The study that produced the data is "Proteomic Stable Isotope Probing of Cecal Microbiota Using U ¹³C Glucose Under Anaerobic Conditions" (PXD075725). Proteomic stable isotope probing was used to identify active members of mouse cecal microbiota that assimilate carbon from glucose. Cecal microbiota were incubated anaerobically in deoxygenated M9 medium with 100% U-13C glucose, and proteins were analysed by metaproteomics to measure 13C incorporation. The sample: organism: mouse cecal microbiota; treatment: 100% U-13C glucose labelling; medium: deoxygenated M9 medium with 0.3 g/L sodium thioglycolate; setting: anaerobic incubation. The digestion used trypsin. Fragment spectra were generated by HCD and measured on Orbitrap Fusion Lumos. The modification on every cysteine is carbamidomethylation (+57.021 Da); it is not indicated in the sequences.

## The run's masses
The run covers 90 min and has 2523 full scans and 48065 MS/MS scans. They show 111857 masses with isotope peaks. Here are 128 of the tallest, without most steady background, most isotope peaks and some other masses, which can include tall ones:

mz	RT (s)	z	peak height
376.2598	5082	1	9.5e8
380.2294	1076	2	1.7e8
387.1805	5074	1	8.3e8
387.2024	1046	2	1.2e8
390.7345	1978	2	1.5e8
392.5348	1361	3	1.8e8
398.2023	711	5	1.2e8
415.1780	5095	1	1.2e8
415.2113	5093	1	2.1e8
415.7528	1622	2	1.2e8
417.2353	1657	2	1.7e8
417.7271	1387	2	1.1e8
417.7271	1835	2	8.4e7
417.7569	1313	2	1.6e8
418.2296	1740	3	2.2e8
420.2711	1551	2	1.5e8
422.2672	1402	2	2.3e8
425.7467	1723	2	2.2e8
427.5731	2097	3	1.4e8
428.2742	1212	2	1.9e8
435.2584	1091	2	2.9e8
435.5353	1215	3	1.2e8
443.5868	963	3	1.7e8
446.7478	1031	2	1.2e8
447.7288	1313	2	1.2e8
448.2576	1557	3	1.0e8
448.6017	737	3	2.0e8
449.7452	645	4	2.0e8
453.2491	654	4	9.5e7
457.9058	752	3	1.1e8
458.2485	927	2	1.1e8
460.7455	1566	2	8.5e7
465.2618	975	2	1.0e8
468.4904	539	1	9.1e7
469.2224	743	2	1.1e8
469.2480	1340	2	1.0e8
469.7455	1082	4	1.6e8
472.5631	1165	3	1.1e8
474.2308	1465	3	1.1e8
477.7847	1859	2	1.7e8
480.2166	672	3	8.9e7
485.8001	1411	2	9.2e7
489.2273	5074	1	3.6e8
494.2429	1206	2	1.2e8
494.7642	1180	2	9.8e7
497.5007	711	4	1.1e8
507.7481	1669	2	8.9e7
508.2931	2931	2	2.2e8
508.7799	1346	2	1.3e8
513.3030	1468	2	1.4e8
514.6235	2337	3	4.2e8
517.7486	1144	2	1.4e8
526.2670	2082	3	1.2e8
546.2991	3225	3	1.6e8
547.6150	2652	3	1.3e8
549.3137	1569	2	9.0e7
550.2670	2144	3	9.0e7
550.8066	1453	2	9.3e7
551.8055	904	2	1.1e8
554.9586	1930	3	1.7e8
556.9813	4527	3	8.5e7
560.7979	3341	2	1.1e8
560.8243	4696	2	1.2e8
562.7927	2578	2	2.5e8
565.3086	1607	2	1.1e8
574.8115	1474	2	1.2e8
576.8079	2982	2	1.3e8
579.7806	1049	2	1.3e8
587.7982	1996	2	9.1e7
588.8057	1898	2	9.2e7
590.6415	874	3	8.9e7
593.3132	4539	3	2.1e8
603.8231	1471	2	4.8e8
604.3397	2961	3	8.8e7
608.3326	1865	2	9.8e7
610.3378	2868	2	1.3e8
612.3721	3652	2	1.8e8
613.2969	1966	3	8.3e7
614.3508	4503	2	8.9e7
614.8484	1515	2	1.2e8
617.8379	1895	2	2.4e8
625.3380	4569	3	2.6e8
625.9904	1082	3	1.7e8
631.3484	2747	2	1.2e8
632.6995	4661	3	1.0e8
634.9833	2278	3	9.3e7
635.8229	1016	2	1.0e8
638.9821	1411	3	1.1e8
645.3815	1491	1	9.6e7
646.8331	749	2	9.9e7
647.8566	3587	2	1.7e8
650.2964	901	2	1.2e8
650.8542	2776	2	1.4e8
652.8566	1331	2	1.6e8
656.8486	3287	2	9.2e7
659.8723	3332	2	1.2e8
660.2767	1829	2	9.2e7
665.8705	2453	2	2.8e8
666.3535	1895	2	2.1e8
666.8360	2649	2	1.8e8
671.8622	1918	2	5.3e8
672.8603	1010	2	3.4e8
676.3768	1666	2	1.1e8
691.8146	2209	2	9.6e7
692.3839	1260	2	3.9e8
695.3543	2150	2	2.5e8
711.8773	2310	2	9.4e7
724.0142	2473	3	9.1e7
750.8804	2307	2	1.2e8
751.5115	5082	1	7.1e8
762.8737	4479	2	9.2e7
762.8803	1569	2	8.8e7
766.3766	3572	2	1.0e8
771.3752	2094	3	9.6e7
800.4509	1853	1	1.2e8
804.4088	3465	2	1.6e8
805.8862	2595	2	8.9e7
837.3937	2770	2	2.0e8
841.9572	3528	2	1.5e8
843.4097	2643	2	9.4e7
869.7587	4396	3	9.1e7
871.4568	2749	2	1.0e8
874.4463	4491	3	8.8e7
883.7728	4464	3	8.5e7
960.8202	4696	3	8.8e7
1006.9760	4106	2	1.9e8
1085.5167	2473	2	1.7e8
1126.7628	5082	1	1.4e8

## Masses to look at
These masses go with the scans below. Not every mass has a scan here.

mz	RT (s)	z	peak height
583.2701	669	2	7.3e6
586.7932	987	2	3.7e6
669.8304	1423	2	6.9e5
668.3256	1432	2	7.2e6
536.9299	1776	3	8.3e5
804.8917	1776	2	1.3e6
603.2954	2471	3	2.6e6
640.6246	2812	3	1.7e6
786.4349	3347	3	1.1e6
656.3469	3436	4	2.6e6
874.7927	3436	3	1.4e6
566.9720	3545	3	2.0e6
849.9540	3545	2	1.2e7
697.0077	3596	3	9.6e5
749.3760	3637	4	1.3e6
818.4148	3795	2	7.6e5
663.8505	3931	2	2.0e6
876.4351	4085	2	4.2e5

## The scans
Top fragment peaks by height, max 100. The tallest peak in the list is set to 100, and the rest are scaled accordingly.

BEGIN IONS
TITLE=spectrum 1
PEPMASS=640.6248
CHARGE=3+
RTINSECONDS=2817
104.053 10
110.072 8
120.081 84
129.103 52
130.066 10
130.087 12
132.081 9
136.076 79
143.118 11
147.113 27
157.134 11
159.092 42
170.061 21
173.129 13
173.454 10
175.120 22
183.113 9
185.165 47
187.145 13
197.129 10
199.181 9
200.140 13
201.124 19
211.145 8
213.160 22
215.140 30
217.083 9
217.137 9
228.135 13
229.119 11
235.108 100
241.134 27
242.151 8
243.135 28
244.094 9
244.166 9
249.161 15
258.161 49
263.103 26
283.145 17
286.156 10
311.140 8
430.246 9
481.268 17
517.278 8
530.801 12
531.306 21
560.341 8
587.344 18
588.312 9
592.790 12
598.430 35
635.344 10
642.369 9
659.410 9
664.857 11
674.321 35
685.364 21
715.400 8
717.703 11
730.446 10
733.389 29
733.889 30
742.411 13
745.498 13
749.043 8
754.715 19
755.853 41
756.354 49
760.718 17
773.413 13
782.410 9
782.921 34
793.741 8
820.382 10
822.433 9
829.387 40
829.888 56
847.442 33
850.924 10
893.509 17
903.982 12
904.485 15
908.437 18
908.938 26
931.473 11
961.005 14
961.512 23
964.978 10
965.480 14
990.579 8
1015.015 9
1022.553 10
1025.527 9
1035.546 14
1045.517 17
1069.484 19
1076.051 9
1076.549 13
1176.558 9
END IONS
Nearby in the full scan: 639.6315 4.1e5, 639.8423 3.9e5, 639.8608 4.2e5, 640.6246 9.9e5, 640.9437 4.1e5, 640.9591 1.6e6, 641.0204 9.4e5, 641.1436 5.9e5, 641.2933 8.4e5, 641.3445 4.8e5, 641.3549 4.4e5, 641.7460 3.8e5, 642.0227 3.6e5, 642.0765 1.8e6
Shortlist: {"DFFYYDAEHSKSPWK": 0.99}
Ions assigned: a2 at 235.108; imm. F at 120.081; imm. Y at 136.076; y13 2+ iso1 at 829.888; y1-H2O at 129.103; y12 2+ iso1 at 756.354; imm. W at 159.092; y12 2+ at 755.853; y13 2+ at 829.387; y11 2+ at 674.321; y1 at 147.113; b2 at 263.103; y1-NH3 at 130.087; y10 2+ at 592.790; y13-H2O 2+ at 820.382; y3 at 430.246; imm. H at 110.072; y4 at 517.278

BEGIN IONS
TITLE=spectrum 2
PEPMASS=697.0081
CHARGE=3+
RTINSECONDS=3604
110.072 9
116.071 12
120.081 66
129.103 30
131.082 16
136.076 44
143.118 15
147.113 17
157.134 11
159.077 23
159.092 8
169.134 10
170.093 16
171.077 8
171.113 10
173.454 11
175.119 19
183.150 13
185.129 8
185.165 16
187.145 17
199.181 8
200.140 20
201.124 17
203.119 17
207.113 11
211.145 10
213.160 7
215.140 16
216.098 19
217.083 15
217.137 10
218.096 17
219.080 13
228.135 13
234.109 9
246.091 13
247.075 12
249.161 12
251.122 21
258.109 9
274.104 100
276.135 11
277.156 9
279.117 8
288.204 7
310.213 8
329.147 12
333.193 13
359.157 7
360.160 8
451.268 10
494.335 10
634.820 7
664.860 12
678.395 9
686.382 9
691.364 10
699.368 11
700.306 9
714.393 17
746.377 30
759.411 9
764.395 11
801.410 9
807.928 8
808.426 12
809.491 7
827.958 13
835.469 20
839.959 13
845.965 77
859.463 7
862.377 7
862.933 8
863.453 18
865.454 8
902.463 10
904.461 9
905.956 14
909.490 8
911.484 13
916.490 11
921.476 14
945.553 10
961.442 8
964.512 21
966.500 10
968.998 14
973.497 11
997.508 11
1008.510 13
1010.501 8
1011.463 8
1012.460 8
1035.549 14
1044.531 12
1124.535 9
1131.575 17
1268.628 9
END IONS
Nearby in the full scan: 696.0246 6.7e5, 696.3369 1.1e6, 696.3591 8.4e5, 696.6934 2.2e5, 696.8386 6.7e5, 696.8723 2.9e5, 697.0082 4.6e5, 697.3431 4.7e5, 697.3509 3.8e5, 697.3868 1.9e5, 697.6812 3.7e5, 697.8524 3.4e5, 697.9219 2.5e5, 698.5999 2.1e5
Shortlist: {"FMEVVKDTMSGGENIYLR": 0.90}
Ions assigned: imm. F at 120.081; imm. Y at 136.076; a2 at 251.122; y1 at 175.119; y8 at 921.476; y16 2+ at 905.956; y9 at 1008.510; y3 at 451.268; y8-NH3 at 904.461; y5 at 678.395; b2 at 279.117; y2 at 288.204

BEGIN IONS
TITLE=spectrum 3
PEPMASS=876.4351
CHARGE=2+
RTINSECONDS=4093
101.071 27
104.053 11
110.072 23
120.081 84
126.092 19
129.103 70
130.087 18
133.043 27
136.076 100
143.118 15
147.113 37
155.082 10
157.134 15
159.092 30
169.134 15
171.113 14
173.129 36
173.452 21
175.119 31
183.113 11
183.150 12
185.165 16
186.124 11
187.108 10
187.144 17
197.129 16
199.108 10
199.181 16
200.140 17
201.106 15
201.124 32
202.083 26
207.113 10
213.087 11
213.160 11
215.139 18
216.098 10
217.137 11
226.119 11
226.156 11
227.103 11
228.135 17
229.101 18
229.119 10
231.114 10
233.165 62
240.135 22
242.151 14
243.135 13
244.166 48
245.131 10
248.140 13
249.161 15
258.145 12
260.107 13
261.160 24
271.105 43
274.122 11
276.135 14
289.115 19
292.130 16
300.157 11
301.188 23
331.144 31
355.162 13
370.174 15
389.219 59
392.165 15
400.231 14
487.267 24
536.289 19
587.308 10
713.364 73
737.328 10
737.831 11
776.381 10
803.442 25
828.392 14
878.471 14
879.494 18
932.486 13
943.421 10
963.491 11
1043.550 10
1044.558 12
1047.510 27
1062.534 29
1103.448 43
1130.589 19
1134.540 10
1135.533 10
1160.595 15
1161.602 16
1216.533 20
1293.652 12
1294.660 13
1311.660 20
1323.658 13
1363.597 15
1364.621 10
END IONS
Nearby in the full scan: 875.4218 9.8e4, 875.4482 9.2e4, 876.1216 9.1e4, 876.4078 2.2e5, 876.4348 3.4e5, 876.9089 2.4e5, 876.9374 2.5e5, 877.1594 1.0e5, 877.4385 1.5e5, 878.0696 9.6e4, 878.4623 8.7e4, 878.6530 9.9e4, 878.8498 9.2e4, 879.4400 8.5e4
Shortlist: {"SNSVAYSGTYFFALPK": 0.90}
Ions assigned: imm. Y at 136.076; imm. F at 120.081; y1-H2O at 129.103; y2 at 244.166; b3-H2O at 271.105; y1 at 147.113; b2 at 202.083; int. SVA-H2O at 240.135; y10 at 1130.589; b3 at 289.115; y1-NH3 at 130.087; b4-H2O at 370.174; y11 iso1 at 1294.660; int. SVA at 258.145; y9 iso1 at 1044.558; y11 at 1293.652; y2-H2O at 226.156; y9 at 1043.550

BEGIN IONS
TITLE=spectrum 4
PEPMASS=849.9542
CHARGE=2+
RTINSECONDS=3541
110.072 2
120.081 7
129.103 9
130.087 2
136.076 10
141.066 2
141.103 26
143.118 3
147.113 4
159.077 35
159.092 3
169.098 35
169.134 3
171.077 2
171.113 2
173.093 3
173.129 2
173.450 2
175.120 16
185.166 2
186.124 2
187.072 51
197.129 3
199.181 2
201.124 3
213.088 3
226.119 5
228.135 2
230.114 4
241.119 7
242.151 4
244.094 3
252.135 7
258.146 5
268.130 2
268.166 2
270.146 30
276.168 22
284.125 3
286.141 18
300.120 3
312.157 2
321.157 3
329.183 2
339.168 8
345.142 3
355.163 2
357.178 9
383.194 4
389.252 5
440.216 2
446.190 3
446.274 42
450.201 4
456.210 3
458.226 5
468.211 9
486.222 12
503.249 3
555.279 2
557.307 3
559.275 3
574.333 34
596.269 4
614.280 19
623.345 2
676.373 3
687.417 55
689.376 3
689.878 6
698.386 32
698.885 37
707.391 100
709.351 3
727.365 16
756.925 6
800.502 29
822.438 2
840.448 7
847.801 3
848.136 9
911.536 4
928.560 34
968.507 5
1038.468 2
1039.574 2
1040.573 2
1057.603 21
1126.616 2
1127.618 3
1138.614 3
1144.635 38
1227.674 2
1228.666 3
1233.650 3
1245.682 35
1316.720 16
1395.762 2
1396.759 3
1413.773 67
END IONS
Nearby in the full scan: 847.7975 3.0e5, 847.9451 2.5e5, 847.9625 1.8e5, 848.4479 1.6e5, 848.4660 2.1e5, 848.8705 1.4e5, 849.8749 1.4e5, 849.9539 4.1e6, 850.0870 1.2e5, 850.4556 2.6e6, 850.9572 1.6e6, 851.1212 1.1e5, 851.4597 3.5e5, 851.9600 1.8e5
Shortlist: {"DAVPATSEQILQGITR": 0.99}
Ions assigned: y13 2+ at 707.391; y13 at 1413.773; y6 at 687.417; b2 at 187.072; y4 at 446.274; y10 at 1144.635; y13-H2O 2+ iso1 at 698.885; a2 at 159.077; y11 at 1245.682; int. PA at 169.098; y5 at 574.333; y8 at 928.560; y13-H2O 2+ at 698.386; int. PAT at 270.146; y7 at 800.502; int. PA-CO at 141.103; y2 at 276.168; y9 at 1057.603; int. PATSEQ at 614.280; b3 at 286.141; y1 at 175.120; y12 at 1316.720; int. PATSE at 486.222; int. PATS at 357.178; int. PAT-H2O at 252.135; y14 2+ at 756.925; int. SEQI at 458.226; a3 at 258.146; y3 at 389.252; y8-NH3 at 911.536; int. QI at 242.151; b4 at 383.194; y5-NH3 at 557.307; y10-NH3 at 1127.618; int. AT at 173.093; int. VP-CO at 169.134; int. VP at 197.129; int. TSEQ at 446.190; y13-NH3 at 1396.759; y11-NH3 at 1228.666; int. SEQ at 345.142; int. AV-CO at 143.118; y13-H2O at 1395.762; b3-H2O at 268.130; y9-NH3 at 1040.573; y10-H2O at 1126.616; y11-H2O at 1227.674; b6 at 555.279; y11 2+ at 623.345; int. AVP at 268.166; int. AV at 171.113

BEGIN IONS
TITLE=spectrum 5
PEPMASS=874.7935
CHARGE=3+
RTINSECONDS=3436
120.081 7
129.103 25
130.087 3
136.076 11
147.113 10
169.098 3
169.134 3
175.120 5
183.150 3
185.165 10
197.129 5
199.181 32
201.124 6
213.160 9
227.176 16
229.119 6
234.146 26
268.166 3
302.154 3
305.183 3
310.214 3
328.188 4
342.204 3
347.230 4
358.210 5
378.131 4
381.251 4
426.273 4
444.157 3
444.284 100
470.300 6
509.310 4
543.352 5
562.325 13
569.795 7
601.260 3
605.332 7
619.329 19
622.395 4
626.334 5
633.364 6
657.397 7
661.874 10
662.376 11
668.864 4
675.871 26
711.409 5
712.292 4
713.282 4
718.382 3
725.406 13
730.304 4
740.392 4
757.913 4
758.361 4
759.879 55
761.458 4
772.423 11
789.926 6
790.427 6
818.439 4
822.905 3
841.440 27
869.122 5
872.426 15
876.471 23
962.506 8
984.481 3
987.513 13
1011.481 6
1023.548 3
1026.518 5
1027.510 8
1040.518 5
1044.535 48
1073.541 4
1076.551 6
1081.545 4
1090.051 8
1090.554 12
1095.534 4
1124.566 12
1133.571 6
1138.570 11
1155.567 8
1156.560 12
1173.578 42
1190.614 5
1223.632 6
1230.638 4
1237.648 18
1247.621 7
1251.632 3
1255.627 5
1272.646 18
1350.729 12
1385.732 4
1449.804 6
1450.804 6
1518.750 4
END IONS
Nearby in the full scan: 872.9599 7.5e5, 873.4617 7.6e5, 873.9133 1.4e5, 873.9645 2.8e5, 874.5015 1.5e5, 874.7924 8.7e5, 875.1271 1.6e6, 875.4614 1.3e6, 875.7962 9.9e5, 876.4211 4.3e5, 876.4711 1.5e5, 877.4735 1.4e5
Shortlist: {"ILKDYKDFDVLVEGNTDNVPISK": 0.99}
Ions assigned: y4 at 444.284; y10 at 1044.535; y11 at 1173.578; a2 at 199.181; y2 at 234.146; b11 2+ at 675.871; y1-H2O at 129.103; b10 2+ at 619.329; b10 at 1237.648; y12 at 1272.646; b2 at 227.176; y9 at 987.513; b12 2+ at 725.406; b11 at 1350.729; b19 2+ iso1 at 1090.554; y11-NH3 at 1156.560; y7 at 772.423; imm. Y at 136.076; int. VL-CO at 185.165; y1 at 147.113; int. VL at 213.160; y10-NH3 at 1027.510; y11-H2O at 1155.567; b19 2+ at 1090.051; imm. F at 120.081; b9 2+ at 569.795; y6 at 657.397; int. VE at 229.119; b13 2+ iso1 at 790.427; int. IS at 201.124; b12 iso1 at 1450.804; b5 at 633.364; b4 at 470.300; b13 2+ at 789.926; b12 at 1449.804; b18 2+ at 1040.518; y5 at 543.352; y12-NH3 at 1255.627; int. VP at 197.129; y10-H2O at 1026.518; parent-NH3 3+ at 869.122; int. DVL at 328.188; int. DFD at 378.131; b14 2+ at 818.439; y3 at 347.230; y4-H2O at 426.273; y13 at 1385.732; b6 at 761.458; b19-NH3 2+ at 1081.545; y1-NH3 at 130.087; int. VPI at 310.214; b8 at 1023.548; b3-H2O 2+ at 169.134; int. LVE at 342.204

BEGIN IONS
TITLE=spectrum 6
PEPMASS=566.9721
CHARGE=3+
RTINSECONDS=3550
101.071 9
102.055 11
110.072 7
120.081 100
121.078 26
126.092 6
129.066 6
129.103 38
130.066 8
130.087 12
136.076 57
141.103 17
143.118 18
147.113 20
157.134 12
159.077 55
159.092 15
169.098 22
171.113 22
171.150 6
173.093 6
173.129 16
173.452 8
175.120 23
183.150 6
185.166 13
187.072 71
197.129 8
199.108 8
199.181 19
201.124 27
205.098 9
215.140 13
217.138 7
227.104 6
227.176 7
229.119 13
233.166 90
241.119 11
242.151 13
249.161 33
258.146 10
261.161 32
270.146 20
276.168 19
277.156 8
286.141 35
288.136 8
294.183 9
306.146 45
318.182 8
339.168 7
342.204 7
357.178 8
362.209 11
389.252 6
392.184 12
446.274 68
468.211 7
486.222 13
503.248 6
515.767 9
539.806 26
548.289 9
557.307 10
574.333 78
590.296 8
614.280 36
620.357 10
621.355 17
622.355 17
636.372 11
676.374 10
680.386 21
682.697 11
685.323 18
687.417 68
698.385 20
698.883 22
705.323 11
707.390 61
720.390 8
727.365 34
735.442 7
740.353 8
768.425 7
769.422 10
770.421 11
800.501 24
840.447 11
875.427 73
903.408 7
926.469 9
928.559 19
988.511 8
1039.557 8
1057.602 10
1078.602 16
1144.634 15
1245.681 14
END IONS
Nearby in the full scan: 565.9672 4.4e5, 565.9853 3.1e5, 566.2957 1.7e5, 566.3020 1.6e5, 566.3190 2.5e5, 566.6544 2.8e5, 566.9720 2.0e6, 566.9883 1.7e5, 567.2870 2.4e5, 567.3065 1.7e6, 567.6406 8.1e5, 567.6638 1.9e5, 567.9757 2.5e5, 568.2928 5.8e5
Same neutral mass as scan 4, in a different charge state and at about the same time. The peaks in common include scan 4's y5, y6, y7, y8, y9, y10, y11 and y13 2+.
Shortlist: {"DAVPATSEQILQGITR": 0.99}
Ions assigned: y5 at 574.333; b2 at 187.072; y6 at 687.417; y4 at 446.274; y13 2+ at 707.390; a2 at 159.077; int. PATSEQ at 614.280; b3 at 286.141; y7 at 800.501; y1 at 175.120; y13-NH3 2+ at 698.883; int. PAT at 270.146; y13-H2O 2+ at 698.385; y8 at 928.559; y2 at 276.168; y10 at 1144.634; y11 at 1245.681; int. PATSE at 486.222; imm. E at 102.055; a3 at 258.146; y5-NH3 at 557.307; y9 at 1057.602; imm. Q at 101.071; int. PATS at 357.178; y3 at 389.252
Likely co-fragmented peptide: LGAEWVLTADHDVIR (3+), giving b2 at 171.113; b3 at 242.151; b7 at 769.422; y8 at 926.469; y9 at 1039.557

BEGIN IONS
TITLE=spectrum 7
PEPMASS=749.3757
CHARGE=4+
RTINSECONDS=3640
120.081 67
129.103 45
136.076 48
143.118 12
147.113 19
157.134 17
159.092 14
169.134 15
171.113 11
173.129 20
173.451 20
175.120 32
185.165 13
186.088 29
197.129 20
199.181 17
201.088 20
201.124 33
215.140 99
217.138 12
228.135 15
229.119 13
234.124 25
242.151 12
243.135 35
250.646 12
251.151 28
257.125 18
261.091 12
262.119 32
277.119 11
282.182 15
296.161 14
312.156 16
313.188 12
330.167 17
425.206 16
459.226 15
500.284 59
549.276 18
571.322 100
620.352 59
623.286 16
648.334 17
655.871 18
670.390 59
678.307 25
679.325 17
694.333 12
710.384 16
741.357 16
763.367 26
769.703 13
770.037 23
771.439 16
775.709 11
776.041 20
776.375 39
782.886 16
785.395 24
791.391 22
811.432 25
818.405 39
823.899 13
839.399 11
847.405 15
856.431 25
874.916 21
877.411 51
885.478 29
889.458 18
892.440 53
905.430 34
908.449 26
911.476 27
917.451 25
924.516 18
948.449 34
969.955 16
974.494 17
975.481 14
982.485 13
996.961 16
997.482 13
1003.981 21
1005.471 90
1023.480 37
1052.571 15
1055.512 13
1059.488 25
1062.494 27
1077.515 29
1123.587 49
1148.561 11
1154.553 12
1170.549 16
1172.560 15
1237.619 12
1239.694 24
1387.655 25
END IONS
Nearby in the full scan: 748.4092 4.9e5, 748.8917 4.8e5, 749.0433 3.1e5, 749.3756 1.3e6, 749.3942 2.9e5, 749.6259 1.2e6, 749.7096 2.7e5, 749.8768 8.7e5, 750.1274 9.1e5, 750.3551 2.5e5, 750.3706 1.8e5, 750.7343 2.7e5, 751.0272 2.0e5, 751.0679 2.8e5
Shortlist: {"LHNEELDKIANATDAPTFENTVAPLDR": 0.90}
Ions assigned: y5 at 571.322; imm. F at 120.081; y4 at 500.284; y6 at 670.390; b21 3+ iso2 at 776.375; b15 2+ at 818.405; y1 at 175.120; y8 at 885.478; b2 at 251.151; b17-H2O 2+ at 908.449; b17 2+ at 917.451; b21 3+ iso1 at 776.041; int. ANA at 257.125; b5 at 623.286; y7 at 771.439; b14 2+ at 782.886; int. APL at 282.182; b18-NH3 2+ at 982.485; b19 2+ at 1055.512; b21-NH3 2+ at 1154.553; y4 2+ at 250.646; b21 3+ at 775.709

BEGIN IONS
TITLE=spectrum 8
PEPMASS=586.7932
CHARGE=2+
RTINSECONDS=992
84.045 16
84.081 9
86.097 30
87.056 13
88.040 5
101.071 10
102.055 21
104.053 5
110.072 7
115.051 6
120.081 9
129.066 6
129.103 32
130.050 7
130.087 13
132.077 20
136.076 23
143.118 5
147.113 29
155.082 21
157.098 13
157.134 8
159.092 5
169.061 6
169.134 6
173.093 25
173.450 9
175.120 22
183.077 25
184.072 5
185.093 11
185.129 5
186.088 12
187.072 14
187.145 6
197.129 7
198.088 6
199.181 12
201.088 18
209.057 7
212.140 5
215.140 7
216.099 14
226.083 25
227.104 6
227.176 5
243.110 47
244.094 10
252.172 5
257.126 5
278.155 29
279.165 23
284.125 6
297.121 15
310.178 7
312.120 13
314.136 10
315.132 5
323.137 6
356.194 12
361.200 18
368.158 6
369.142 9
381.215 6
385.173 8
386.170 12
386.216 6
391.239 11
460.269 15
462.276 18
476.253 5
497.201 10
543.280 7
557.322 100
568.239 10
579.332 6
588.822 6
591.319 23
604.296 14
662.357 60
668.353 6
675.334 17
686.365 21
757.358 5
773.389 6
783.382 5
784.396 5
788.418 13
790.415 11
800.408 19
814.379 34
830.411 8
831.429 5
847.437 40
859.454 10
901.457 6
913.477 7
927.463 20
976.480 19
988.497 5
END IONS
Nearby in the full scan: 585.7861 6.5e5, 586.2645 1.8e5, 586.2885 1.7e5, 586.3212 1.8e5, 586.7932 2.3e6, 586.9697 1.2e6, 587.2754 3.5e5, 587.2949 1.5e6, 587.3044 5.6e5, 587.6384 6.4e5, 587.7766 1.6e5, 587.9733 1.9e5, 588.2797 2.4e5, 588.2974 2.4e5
Shortlist: {"SPEALAGDDAVK": 0.90}
Ions assigned: y1-H2O at 129.103; imm. L/I at 86.097; y1 at 147.113; imm. E at 102.055; y7 at 675.334; imm. E-H2O at 84.045; y6 at 604.296; y8 at 788.418; a2 at 157.098; y1-NH3 at 130.087; b2 at 185.093; b3 at 314.136; y9 at 859.454; imm. K-NH3 at 84.081; b4 at 385.173; y11 2+ at 543.280; y10 at 988.497; imm. D at 88.040

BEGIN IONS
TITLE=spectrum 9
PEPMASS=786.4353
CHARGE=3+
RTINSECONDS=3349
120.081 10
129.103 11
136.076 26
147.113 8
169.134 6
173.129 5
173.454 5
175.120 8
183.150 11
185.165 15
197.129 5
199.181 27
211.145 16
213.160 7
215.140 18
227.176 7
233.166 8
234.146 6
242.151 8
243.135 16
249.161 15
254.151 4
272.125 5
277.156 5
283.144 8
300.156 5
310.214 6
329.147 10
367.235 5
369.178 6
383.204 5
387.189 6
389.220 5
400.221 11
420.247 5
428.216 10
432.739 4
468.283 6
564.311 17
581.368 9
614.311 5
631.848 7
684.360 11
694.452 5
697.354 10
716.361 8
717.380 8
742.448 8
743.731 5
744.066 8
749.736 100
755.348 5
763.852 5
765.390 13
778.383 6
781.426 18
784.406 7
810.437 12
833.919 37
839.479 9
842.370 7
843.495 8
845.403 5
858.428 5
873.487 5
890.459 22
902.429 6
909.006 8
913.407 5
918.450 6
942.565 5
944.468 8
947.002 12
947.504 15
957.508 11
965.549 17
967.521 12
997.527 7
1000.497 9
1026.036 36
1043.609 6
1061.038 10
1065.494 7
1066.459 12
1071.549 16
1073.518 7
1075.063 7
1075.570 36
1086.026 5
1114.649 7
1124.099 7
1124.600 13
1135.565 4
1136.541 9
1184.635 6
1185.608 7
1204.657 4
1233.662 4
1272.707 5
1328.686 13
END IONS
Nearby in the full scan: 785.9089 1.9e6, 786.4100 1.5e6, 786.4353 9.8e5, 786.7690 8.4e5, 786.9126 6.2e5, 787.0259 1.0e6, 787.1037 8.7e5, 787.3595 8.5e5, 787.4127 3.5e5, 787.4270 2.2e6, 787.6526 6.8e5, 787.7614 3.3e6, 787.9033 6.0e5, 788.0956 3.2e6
Shortlist: {"VGDGVIATSTLASAATVTPALAKDK": 0.90}
Ions assigned: y20 2+ at 965.549; a5 at 400.221; a2 at 129.103; b5 at 428.216; b4 at 329.147; y19 2+ at 909.006; y7 at 742.448; y8 at 843.495; y1 at 147.113; y11 at 1114.649; y10 at 1043.609; b3 at 272.125; y18 2+ at 873.487; y13 at 1272.707; y9 at 942.565
Likely co-fragmented peptide: IEGSLNFINYSVSK (2+), giving y2 at 234.146; b2 at 243.135; b3 at 300.156; b4 at 387.189; y4 at 420.247; b6 at 614.311; y6 at 697.354; y7 at 810.437; y8 at 957.508; y9 at 1071.549; y10 at 1184.635; y12 at 1328.686

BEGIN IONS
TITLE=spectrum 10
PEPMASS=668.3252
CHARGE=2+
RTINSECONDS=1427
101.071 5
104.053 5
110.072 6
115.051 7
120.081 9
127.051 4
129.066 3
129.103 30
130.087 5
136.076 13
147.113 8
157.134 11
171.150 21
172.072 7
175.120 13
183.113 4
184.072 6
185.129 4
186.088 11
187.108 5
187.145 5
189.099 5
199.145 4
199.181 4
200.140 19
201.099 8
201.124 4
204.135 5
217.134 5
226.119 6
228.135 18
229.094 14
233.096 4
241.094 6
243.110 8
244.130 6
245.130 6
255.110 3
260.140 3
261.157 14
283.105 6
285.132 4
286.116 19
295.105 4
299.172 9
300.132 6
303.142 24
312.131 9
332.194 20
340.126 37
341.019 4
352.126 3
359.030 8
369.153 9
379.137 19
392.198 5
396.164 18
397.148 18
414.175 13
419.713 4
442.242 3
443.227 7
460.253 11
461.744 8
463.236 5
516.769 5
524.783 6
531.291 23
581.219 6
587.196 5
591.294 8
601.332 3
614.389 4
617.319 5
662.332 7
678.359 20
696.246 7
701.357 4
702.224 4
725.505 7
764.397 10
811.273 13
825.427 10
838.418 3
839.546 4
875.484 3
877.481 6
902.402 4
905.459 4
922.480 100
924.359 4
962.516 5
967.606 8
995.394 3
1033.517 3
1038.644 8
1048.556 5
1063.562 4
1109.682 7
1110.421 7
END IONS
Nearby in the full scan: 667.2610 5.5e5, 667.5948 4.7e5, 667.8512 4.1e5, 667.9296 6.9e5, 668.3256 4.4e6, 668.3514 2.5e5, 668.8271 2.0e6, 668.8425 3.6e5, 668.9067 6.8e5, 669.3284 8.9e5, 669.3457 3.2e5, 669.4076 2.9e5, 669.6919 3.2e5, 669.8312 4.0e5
Shortlist: {"GGGGGQPFFAQAGGK": 0.99}
Ions assigned: y9 at 922.480; y1-H2O at 129.103; y6 at 531.291; y4 at 332.194; y7 at 678.359; b5 at 286.116; b6-NH3 at 397.148; b6-H2O at 396.164; b4 at 229.094; y3 at 261.157; b6 at 414.175; y5 at 460.253; int. AGG at 186.088; y8 at 825.427; imm. F at 120.081; y1 at 147.113; int. GGQ at 243.110; y9 2+ at 461.744; int. PFFAQ at 591.294; a4 at 201.099; int. PFFAQA at 662.332; b3 at 172.072; y5-NH3 at 443.227; b2 at 115.051; int. GGGQ at 300.132; y3-NH3 at 244.130; int. PFF at 392.198; y2 at 204.135; y2-NH3 at 187.108; imm. Q at 101.071; y1-NH3 at 130.087; int. PFFA at 463.236; y9-NH3 at 905.459; y10-NH3 at 1033.517
Likely co-fragmented peptide: NLAAGANPIVLRK (2+), giving b2 at 228.135; b3 at 299.172; y6 at 725.505; y7 at 839.546; y9 at 967.606; y10 at 1038.644; y11 at 1109.682

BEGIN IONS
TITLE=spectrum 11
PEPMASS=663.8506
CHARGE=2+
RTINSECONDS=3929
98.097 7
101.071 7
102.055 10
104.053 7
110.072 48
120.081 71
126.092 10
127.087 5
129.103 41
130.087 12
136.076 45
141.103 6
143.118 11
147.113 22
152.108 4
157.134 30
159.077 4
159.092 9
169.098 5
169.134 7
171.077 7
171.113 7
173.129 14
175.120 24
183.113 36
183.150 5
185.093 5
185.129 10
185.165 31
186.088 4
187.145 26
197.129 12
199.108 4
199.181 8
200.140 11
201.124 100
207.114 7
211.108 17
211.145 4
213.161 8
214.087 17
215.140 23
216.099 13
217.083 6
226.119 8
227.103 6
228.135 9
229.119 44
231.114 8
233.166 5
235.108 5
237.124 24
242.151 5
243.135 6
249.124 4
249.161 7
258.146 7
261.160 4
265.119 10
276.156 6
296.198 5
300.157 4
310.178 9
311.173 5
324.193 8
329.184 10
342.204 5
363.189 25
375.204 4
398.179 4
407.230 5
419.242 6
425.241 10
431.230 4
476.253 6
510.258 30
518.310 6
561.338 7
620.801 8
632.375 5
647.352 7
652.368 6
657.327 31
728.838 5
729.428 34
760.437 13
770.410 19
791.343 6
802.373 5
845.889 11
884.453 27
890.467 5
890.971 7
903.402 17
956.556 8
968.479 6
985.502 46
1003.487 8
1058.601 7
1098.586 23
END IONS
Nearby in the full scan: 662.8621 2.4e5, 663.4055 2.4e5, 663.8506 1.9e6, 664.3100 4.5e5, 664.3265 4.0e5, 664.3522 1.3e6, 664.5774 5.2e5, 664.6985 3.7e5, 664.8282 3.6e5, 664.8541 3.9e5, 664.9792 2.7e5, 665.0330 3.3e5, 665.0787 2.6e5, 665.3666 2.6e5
Shortlist: {"EVITNLFFSEK": 0.99}
Ions assigned: a2 at 201.124; imm. F at 120.081; y8 at 985.502; b2 at 229.119; y1-H2O at 129.103; y5 at 657.327; y4 at 510.258; y7 at 884.453; y3 at 363.189; y9 at 1098.586; y1 at 147.113; y6 at 770.410; b2-H2O at 211.108; y1-NH3 at 130.087; int. ITN at 329.184; b4-H2O at 425.241; a1 at 102.055; b3-H2O at 324.193; y2-H2O at 258.146; int. TNLF at 476.253; b6-H2O at 652.368; y2 at 276.156; y8-NH3 at 968.479; b3 at 342.204; int. ITN-H2O at 311.173; int. NLF at 375.204

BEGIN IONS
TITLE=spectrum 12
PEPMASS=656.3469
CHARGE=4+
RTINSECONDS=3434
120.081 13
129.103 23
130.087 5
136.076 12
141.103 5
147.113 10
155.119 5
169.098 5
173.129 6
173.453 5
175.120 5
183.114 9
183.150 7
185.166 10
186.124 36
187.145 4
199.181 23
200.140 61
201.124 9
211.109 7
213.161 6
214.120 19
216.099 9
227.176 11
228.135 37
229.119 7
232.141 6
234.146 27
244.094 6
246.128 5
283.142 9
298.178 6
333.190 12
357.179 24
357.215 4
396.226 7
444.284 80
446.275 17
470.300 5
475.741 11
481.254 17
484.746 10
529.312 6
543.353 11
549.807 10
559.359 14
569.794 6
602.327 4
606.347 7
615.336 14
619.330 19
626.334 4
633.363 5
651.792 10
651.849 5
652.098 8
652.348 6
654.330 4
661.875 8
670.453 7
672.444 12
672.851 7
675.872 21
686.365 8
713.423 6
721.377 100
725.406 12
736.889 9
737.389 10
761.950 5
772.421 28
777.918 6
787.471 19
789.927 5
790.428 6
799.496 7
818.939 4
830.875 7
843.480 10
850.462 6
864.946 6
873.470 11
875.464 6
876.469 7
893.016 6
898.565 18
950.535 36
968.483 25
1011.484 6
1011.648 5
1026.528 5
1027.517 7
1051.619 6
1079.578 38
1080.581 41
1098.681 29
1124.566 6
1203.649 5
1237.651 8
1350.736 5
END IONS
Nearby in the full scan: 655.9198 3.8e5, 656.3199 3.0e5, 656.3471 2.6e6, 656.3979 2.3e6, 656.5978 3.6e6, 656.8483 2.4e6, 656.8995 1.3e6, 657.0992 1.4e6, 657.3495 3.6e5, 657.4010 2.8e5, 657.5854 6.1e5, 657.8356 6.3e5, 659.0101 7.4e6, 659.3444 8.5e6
The same neutral mass as scan 5, in a different charge state and at about the same time. Recurring here: scan 5's b11 2+, b12 2+, b13 2+, y1, y2, y4, y5 and y7.
Shortlist: {"ILKDYKDFDVLVEGNTDNVPISK": 0.99}
Ions assigned: y4 at 444.284; y7 at 772.421; y2 at 234.146; a2 at 199.181; y1-H2O at 129.103; b11 2+ at 675.872; b10 2+ at 619.330; imm. F at 120.081; b12 2+ at 725.406; imm. Y at 136.076; y8 at 873.470; b2 at 227.176; y5 at 543.353; y1 at 147.113; parent-NH3 4+ at 652.098; b10 at 1237.651; y10-NH3 at 1027.517; parent-NH3 4+ iso1 at 652.348; int. PIS at 298.178; b15 2+ at 875.464; b13 2+ iso1 at 790.428; b9 2+ at 569.794; y16-H2O 2+ at 864.946; b4 at 470.300; b11 at 1350.736; b13 2+ at 789.927; y10-H2O at 1026.528; b5 at 633.363; y1-NH3 at 130.087; parent-H2O 4+ at 651.849; int. LKD at 357.215
Likely co-fragmented peptide: NVSIVEPLVTIK (2+), giving b2 at 214.120; y6 at 670.453; y7 at 799.496; y8 at 898.565; y9 at 1011.648; y10 at 1098.681

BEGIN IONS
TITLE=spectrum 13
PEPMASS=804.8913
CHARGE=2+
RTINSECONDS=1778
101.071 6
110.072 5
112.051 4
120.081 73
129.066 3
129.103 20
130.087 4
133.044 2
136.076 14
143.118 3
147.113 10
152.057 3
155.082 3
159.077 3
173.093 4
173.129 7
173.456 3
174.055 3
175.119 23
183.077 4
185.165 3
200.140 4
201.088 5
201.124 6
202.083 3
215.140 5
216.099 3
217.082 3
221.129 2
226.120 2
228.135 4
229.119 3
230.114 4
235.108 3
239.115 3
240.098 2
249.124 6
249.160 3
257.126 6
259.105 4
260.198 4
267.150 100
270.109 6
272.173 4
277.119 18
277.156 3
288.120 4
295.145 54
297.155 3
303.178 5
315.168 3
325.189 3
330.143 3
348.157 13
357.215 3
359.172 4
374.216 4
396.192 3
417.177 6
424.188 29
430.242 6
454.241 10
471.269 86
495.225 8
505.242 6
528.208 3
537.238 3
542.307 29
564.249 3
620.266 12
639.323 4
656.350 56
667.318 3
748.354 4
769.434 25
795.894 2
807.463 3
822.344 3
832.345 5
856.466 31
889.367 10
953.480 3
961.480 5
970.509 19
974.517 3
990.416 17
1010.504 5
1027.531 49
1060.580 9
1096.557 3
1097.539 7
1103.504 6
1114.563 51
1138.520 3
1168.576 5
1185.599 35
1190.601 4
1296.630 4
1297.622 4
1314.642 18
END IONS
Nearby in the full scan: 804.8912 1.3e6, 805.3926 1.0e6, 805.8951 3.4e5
Shortlist: {"FFEASGNSINAPAQR": 0.99}
Ions assigned: a2 at 267.150; y4 at 471.269; imm. F at 120.081; y6 at 656.350; b2 at 295.145; y11 at 1114.563; y10 at 1027.531; y12 at 1185.599; y8 at 856.466; y5 at 542.307; b3 at 424.188; y7 at 769.434; y1 at 175.119; y9 at 970.509; int. FE at 277.119; y13 at 1314.642; int. FEA at 348.157; y4-NH3 at 454.241; b4 at 495.225; y11-NH3 at 1097.539; int. SI-CO at 173.129; imm. Q at 101.071; int. EAS-H2O at 270.109; int. SI at 201.124; int. FE-CO at 249.124; y12-NH3 at 1168.576; y2 at 303.178; int. EA at 201.088; y10-NH3 at 1010.504; y13-NH3 at 1297.622; int. EA-CO at 173.093; y13-H2O at 1296.630; int. IN-CO at 200.140; int. EA-H2O at 183.077; y6-NH3 at 639.323; int. EAS at 288.120; int. SGN at 259.105; int. IN at 228.135; y3 at 374.216; b5-H2O at 564.249; int. NS at 202.083; a3 at 396.192; y11-H2O at 1096.557; int. NSI at 315.168; b11 at 1138.520; int. PAQ at 297.155; y9-NH3 at 953.480; int. ASGN at 330.143; int. AS at 159.077; b8-H2O at 822.344; int. ASG at 216.099; parent-H2O 2+ at 795.894

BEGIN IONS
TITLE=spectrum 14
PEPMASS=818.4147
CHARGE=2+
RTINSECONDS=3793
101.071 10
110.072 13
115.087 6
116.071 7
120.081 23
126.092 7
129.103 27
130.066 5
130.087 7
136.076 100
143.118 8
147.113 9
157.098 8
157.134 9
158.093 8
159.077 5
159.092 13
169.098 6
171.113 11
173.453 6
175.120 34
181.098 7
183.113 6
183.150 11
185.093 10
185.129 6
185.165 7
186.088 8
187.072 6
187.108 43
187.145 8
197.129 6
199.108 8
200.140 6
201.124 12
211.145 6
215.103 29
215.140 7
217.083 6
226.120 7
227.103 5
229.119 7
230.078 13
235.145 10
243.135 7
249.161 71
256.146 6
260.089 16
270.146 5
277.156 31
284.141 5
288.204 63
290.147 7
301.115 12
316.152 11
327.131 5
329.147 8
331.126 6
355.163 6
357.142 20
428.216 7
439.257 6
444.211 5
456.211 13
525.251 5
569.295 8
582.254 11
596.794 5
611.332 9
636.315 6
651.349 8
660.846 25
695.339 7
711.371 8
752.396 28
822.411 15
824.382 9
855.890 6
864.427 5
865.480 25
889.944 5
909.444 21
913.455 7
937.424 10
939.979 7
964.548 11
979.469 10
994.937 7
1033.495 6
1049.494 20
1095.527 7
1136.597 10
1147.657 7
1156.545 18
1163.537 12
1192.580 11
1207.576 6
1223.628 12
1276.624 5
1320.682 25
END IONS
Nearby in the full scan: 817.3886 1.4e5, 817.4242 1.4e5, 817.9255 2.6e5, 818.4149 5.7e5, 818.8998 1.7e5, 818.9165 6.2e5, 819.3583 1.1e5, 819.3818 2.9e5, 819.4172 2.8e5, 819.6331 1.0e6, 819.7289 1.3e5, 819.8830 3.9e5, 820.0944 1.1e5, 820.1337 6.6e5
Shortlist: {"DVTPSGDVLTTFDIR": 0.99}
Ions assigned: y2 at 288.204; a2 at 187.108; y1 at 175.120; b2 at 215.103; y6 at 752.396; y12 2+ at 660.846; y7 at 865.480; y12 at 1320.682; imm. F at 120.081; int. PSGD at 357.142; int. SGD at 260.089; int. PSGDV at 456.211; y11 at 1223.628; b3 at 316.152; y8 at 964.548; y10 at 1136.597; y1-NH3 at 158.093; y5 at 651.349; int. PSGDVL at 569.295; y13 2+ at 711.371

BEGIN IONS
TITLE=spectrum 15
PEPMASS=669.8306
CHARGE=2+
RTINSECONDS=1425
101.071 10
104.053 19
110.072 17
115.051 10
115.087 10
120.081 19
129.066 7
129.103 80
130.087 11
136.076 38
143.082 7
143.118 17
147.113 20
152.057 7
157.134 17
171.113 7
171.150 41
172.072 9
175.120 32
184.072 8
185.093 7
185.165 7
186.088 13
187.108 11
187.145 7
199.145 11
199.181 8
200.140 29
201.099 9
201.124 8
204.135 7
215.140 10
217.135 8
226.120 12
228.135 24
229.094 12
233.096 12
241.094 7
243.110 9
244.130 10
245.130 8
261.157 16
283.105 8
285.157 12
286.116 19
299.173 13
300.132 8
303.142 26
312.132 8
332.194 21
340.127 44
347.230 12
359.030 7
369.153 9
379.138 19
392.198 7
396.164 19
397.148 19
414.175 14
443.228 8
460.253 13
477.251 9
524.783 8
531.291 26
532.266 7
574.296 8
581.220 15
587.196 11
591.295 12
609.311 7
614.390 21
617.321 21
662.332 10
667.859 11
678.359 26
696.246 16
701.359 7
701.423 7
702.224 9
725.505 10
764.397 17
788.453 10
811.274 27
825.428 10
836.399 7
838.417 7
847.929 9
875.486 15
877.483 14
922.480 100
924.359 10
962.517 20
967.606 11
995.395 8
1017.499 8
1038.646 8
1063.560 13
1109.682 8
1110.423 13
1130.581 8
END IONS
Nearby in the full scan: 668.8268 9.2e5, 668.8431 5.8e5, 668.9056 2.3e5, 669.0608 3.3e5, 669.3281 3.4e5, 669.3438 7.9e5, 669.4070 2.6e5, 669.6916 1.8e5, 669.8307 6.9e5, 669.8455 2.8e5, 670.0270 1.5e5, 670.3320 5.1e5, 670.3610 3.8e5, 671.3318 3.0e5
Shortlist: {"GGGGGQPFFAQAGGK via the M+3 peak": 0.99}
Ions assigned: y9 at 922.480; y1-H2O at 129.103; y6 at 531.291; y7 at 678.359; y4 at 332.194; y1 at 147.113; imm. F at 120.081; b6-H2O at 396.164; b5 at 286.116; b6-NH3 at 397.148; y3 at 261.157; b6 at 414.175; y5 at 460.253; int. AGG at 186.088; b4 at 229.094; int. PFFAQ at 591.295; y1-NH3 at 130.087; y2-NH3 at 187.108; y8 at 825.428; int. PFFAQA at 662.332; imm. Q at 101.071; y3-NH3 at 244.130; b2 at 115.051; b3 at 172.072; int. GGQ at 243.110; a4 at 201.099; int. GGGQ at 300.132; y5-NH3 at 443.228; int. PFF at 392.198; y2 at 204.135

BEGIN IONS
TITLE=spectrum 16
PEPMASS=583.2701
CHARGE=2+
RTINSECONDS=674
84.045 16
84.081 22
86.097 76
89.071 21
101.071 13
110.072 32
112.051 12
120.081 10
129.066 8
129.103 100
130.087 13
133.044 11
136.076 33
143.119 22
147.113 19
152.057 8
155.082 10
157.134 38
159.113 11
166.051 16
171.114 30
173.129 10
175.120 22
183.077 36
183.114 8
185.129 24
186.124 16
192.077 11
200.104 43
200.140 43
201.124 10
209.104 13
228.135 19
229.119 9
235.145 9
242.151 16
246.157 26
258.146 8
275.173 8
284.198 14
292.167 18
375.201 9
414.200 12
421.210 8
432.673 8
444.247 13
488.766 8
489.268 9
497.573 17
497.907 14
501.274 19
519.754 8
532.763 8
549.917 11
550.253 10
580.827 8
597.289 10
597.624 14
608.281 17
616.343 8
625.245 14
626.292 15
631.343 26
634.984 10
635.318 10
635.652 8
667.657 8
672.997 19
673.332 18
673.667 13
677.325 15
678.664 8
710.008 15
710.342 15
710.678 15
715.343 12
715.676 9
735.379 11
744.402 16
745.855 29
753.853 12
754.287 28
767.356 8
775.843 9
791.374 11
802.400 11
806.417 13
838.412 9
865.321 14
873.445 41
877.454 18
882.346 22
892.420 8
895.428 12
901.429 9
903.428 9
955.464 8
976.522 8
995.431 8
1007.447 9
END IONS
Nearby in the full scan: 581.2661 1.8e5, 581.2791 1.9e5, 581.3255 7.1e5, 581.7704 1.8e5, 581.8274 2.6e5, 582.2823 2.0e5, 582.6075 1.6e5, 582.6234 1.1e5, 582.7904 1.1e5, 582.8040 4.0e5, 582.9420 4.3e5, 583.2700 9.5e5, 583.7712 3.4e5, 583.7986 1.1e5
Shortlist: {"VAIQETCCGK": 0.99}
Ions assigned: y1-H2O at 129.103; imm. L/I at 86.097; b2 at 171.114; y6 at 754.287; y7 at 882.346; a2 at 143.119; imm. K-NH3 at 84.081; y1 at 147.113; y2-H2O at 186.124; imm. E-H2O at 84.045; b3 at 284.198; y7-NH3 at 865.321; y5 at 625.245; y1-NH3 at 130.087; imm. Q at 101.071; imm. C(cam) at 133.044; y8 at 995.431; y7-H2O 2+ at 432.673

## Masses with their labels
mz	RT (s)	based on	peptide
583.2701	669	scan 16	VAIQETCCGK
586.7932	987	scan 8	SPEALAGDDAVK
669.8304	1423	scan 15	GGGGGQPFFAQAGGK via the M+3 peak
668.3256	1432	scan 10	GGGGGQPFFAQAGGK
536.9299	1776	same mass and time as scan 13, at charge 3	FFEASGNSINAPAQR
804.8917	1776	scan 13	FFEASGNSINAPAQR
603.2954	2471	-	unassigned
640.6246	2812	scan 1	DFFYYDAEHSKSPWK
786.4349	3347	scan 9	VGDGVIATSTLASAATVTPALAKDK
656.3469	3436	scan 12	ILKDYKDFDVLVEGNTDNVPISK
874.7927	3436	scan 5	ILKDYKDFDVLVEGNTDNVPISK
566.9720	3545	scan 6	DAVPATSEQILQGITR
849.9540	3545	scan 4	DAVPATSEQILQGITR
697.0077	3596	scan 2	FMEVVKDTMSGGENIYLR
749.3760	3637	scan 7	LHNEELDKIANATDAPTFENTVAPLDR
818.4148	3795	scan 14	DVTPSGDVLTTFDIR
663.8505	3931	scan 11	EVITNLFFSEK
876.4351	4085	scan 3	SNSVAYSGTYFFALPK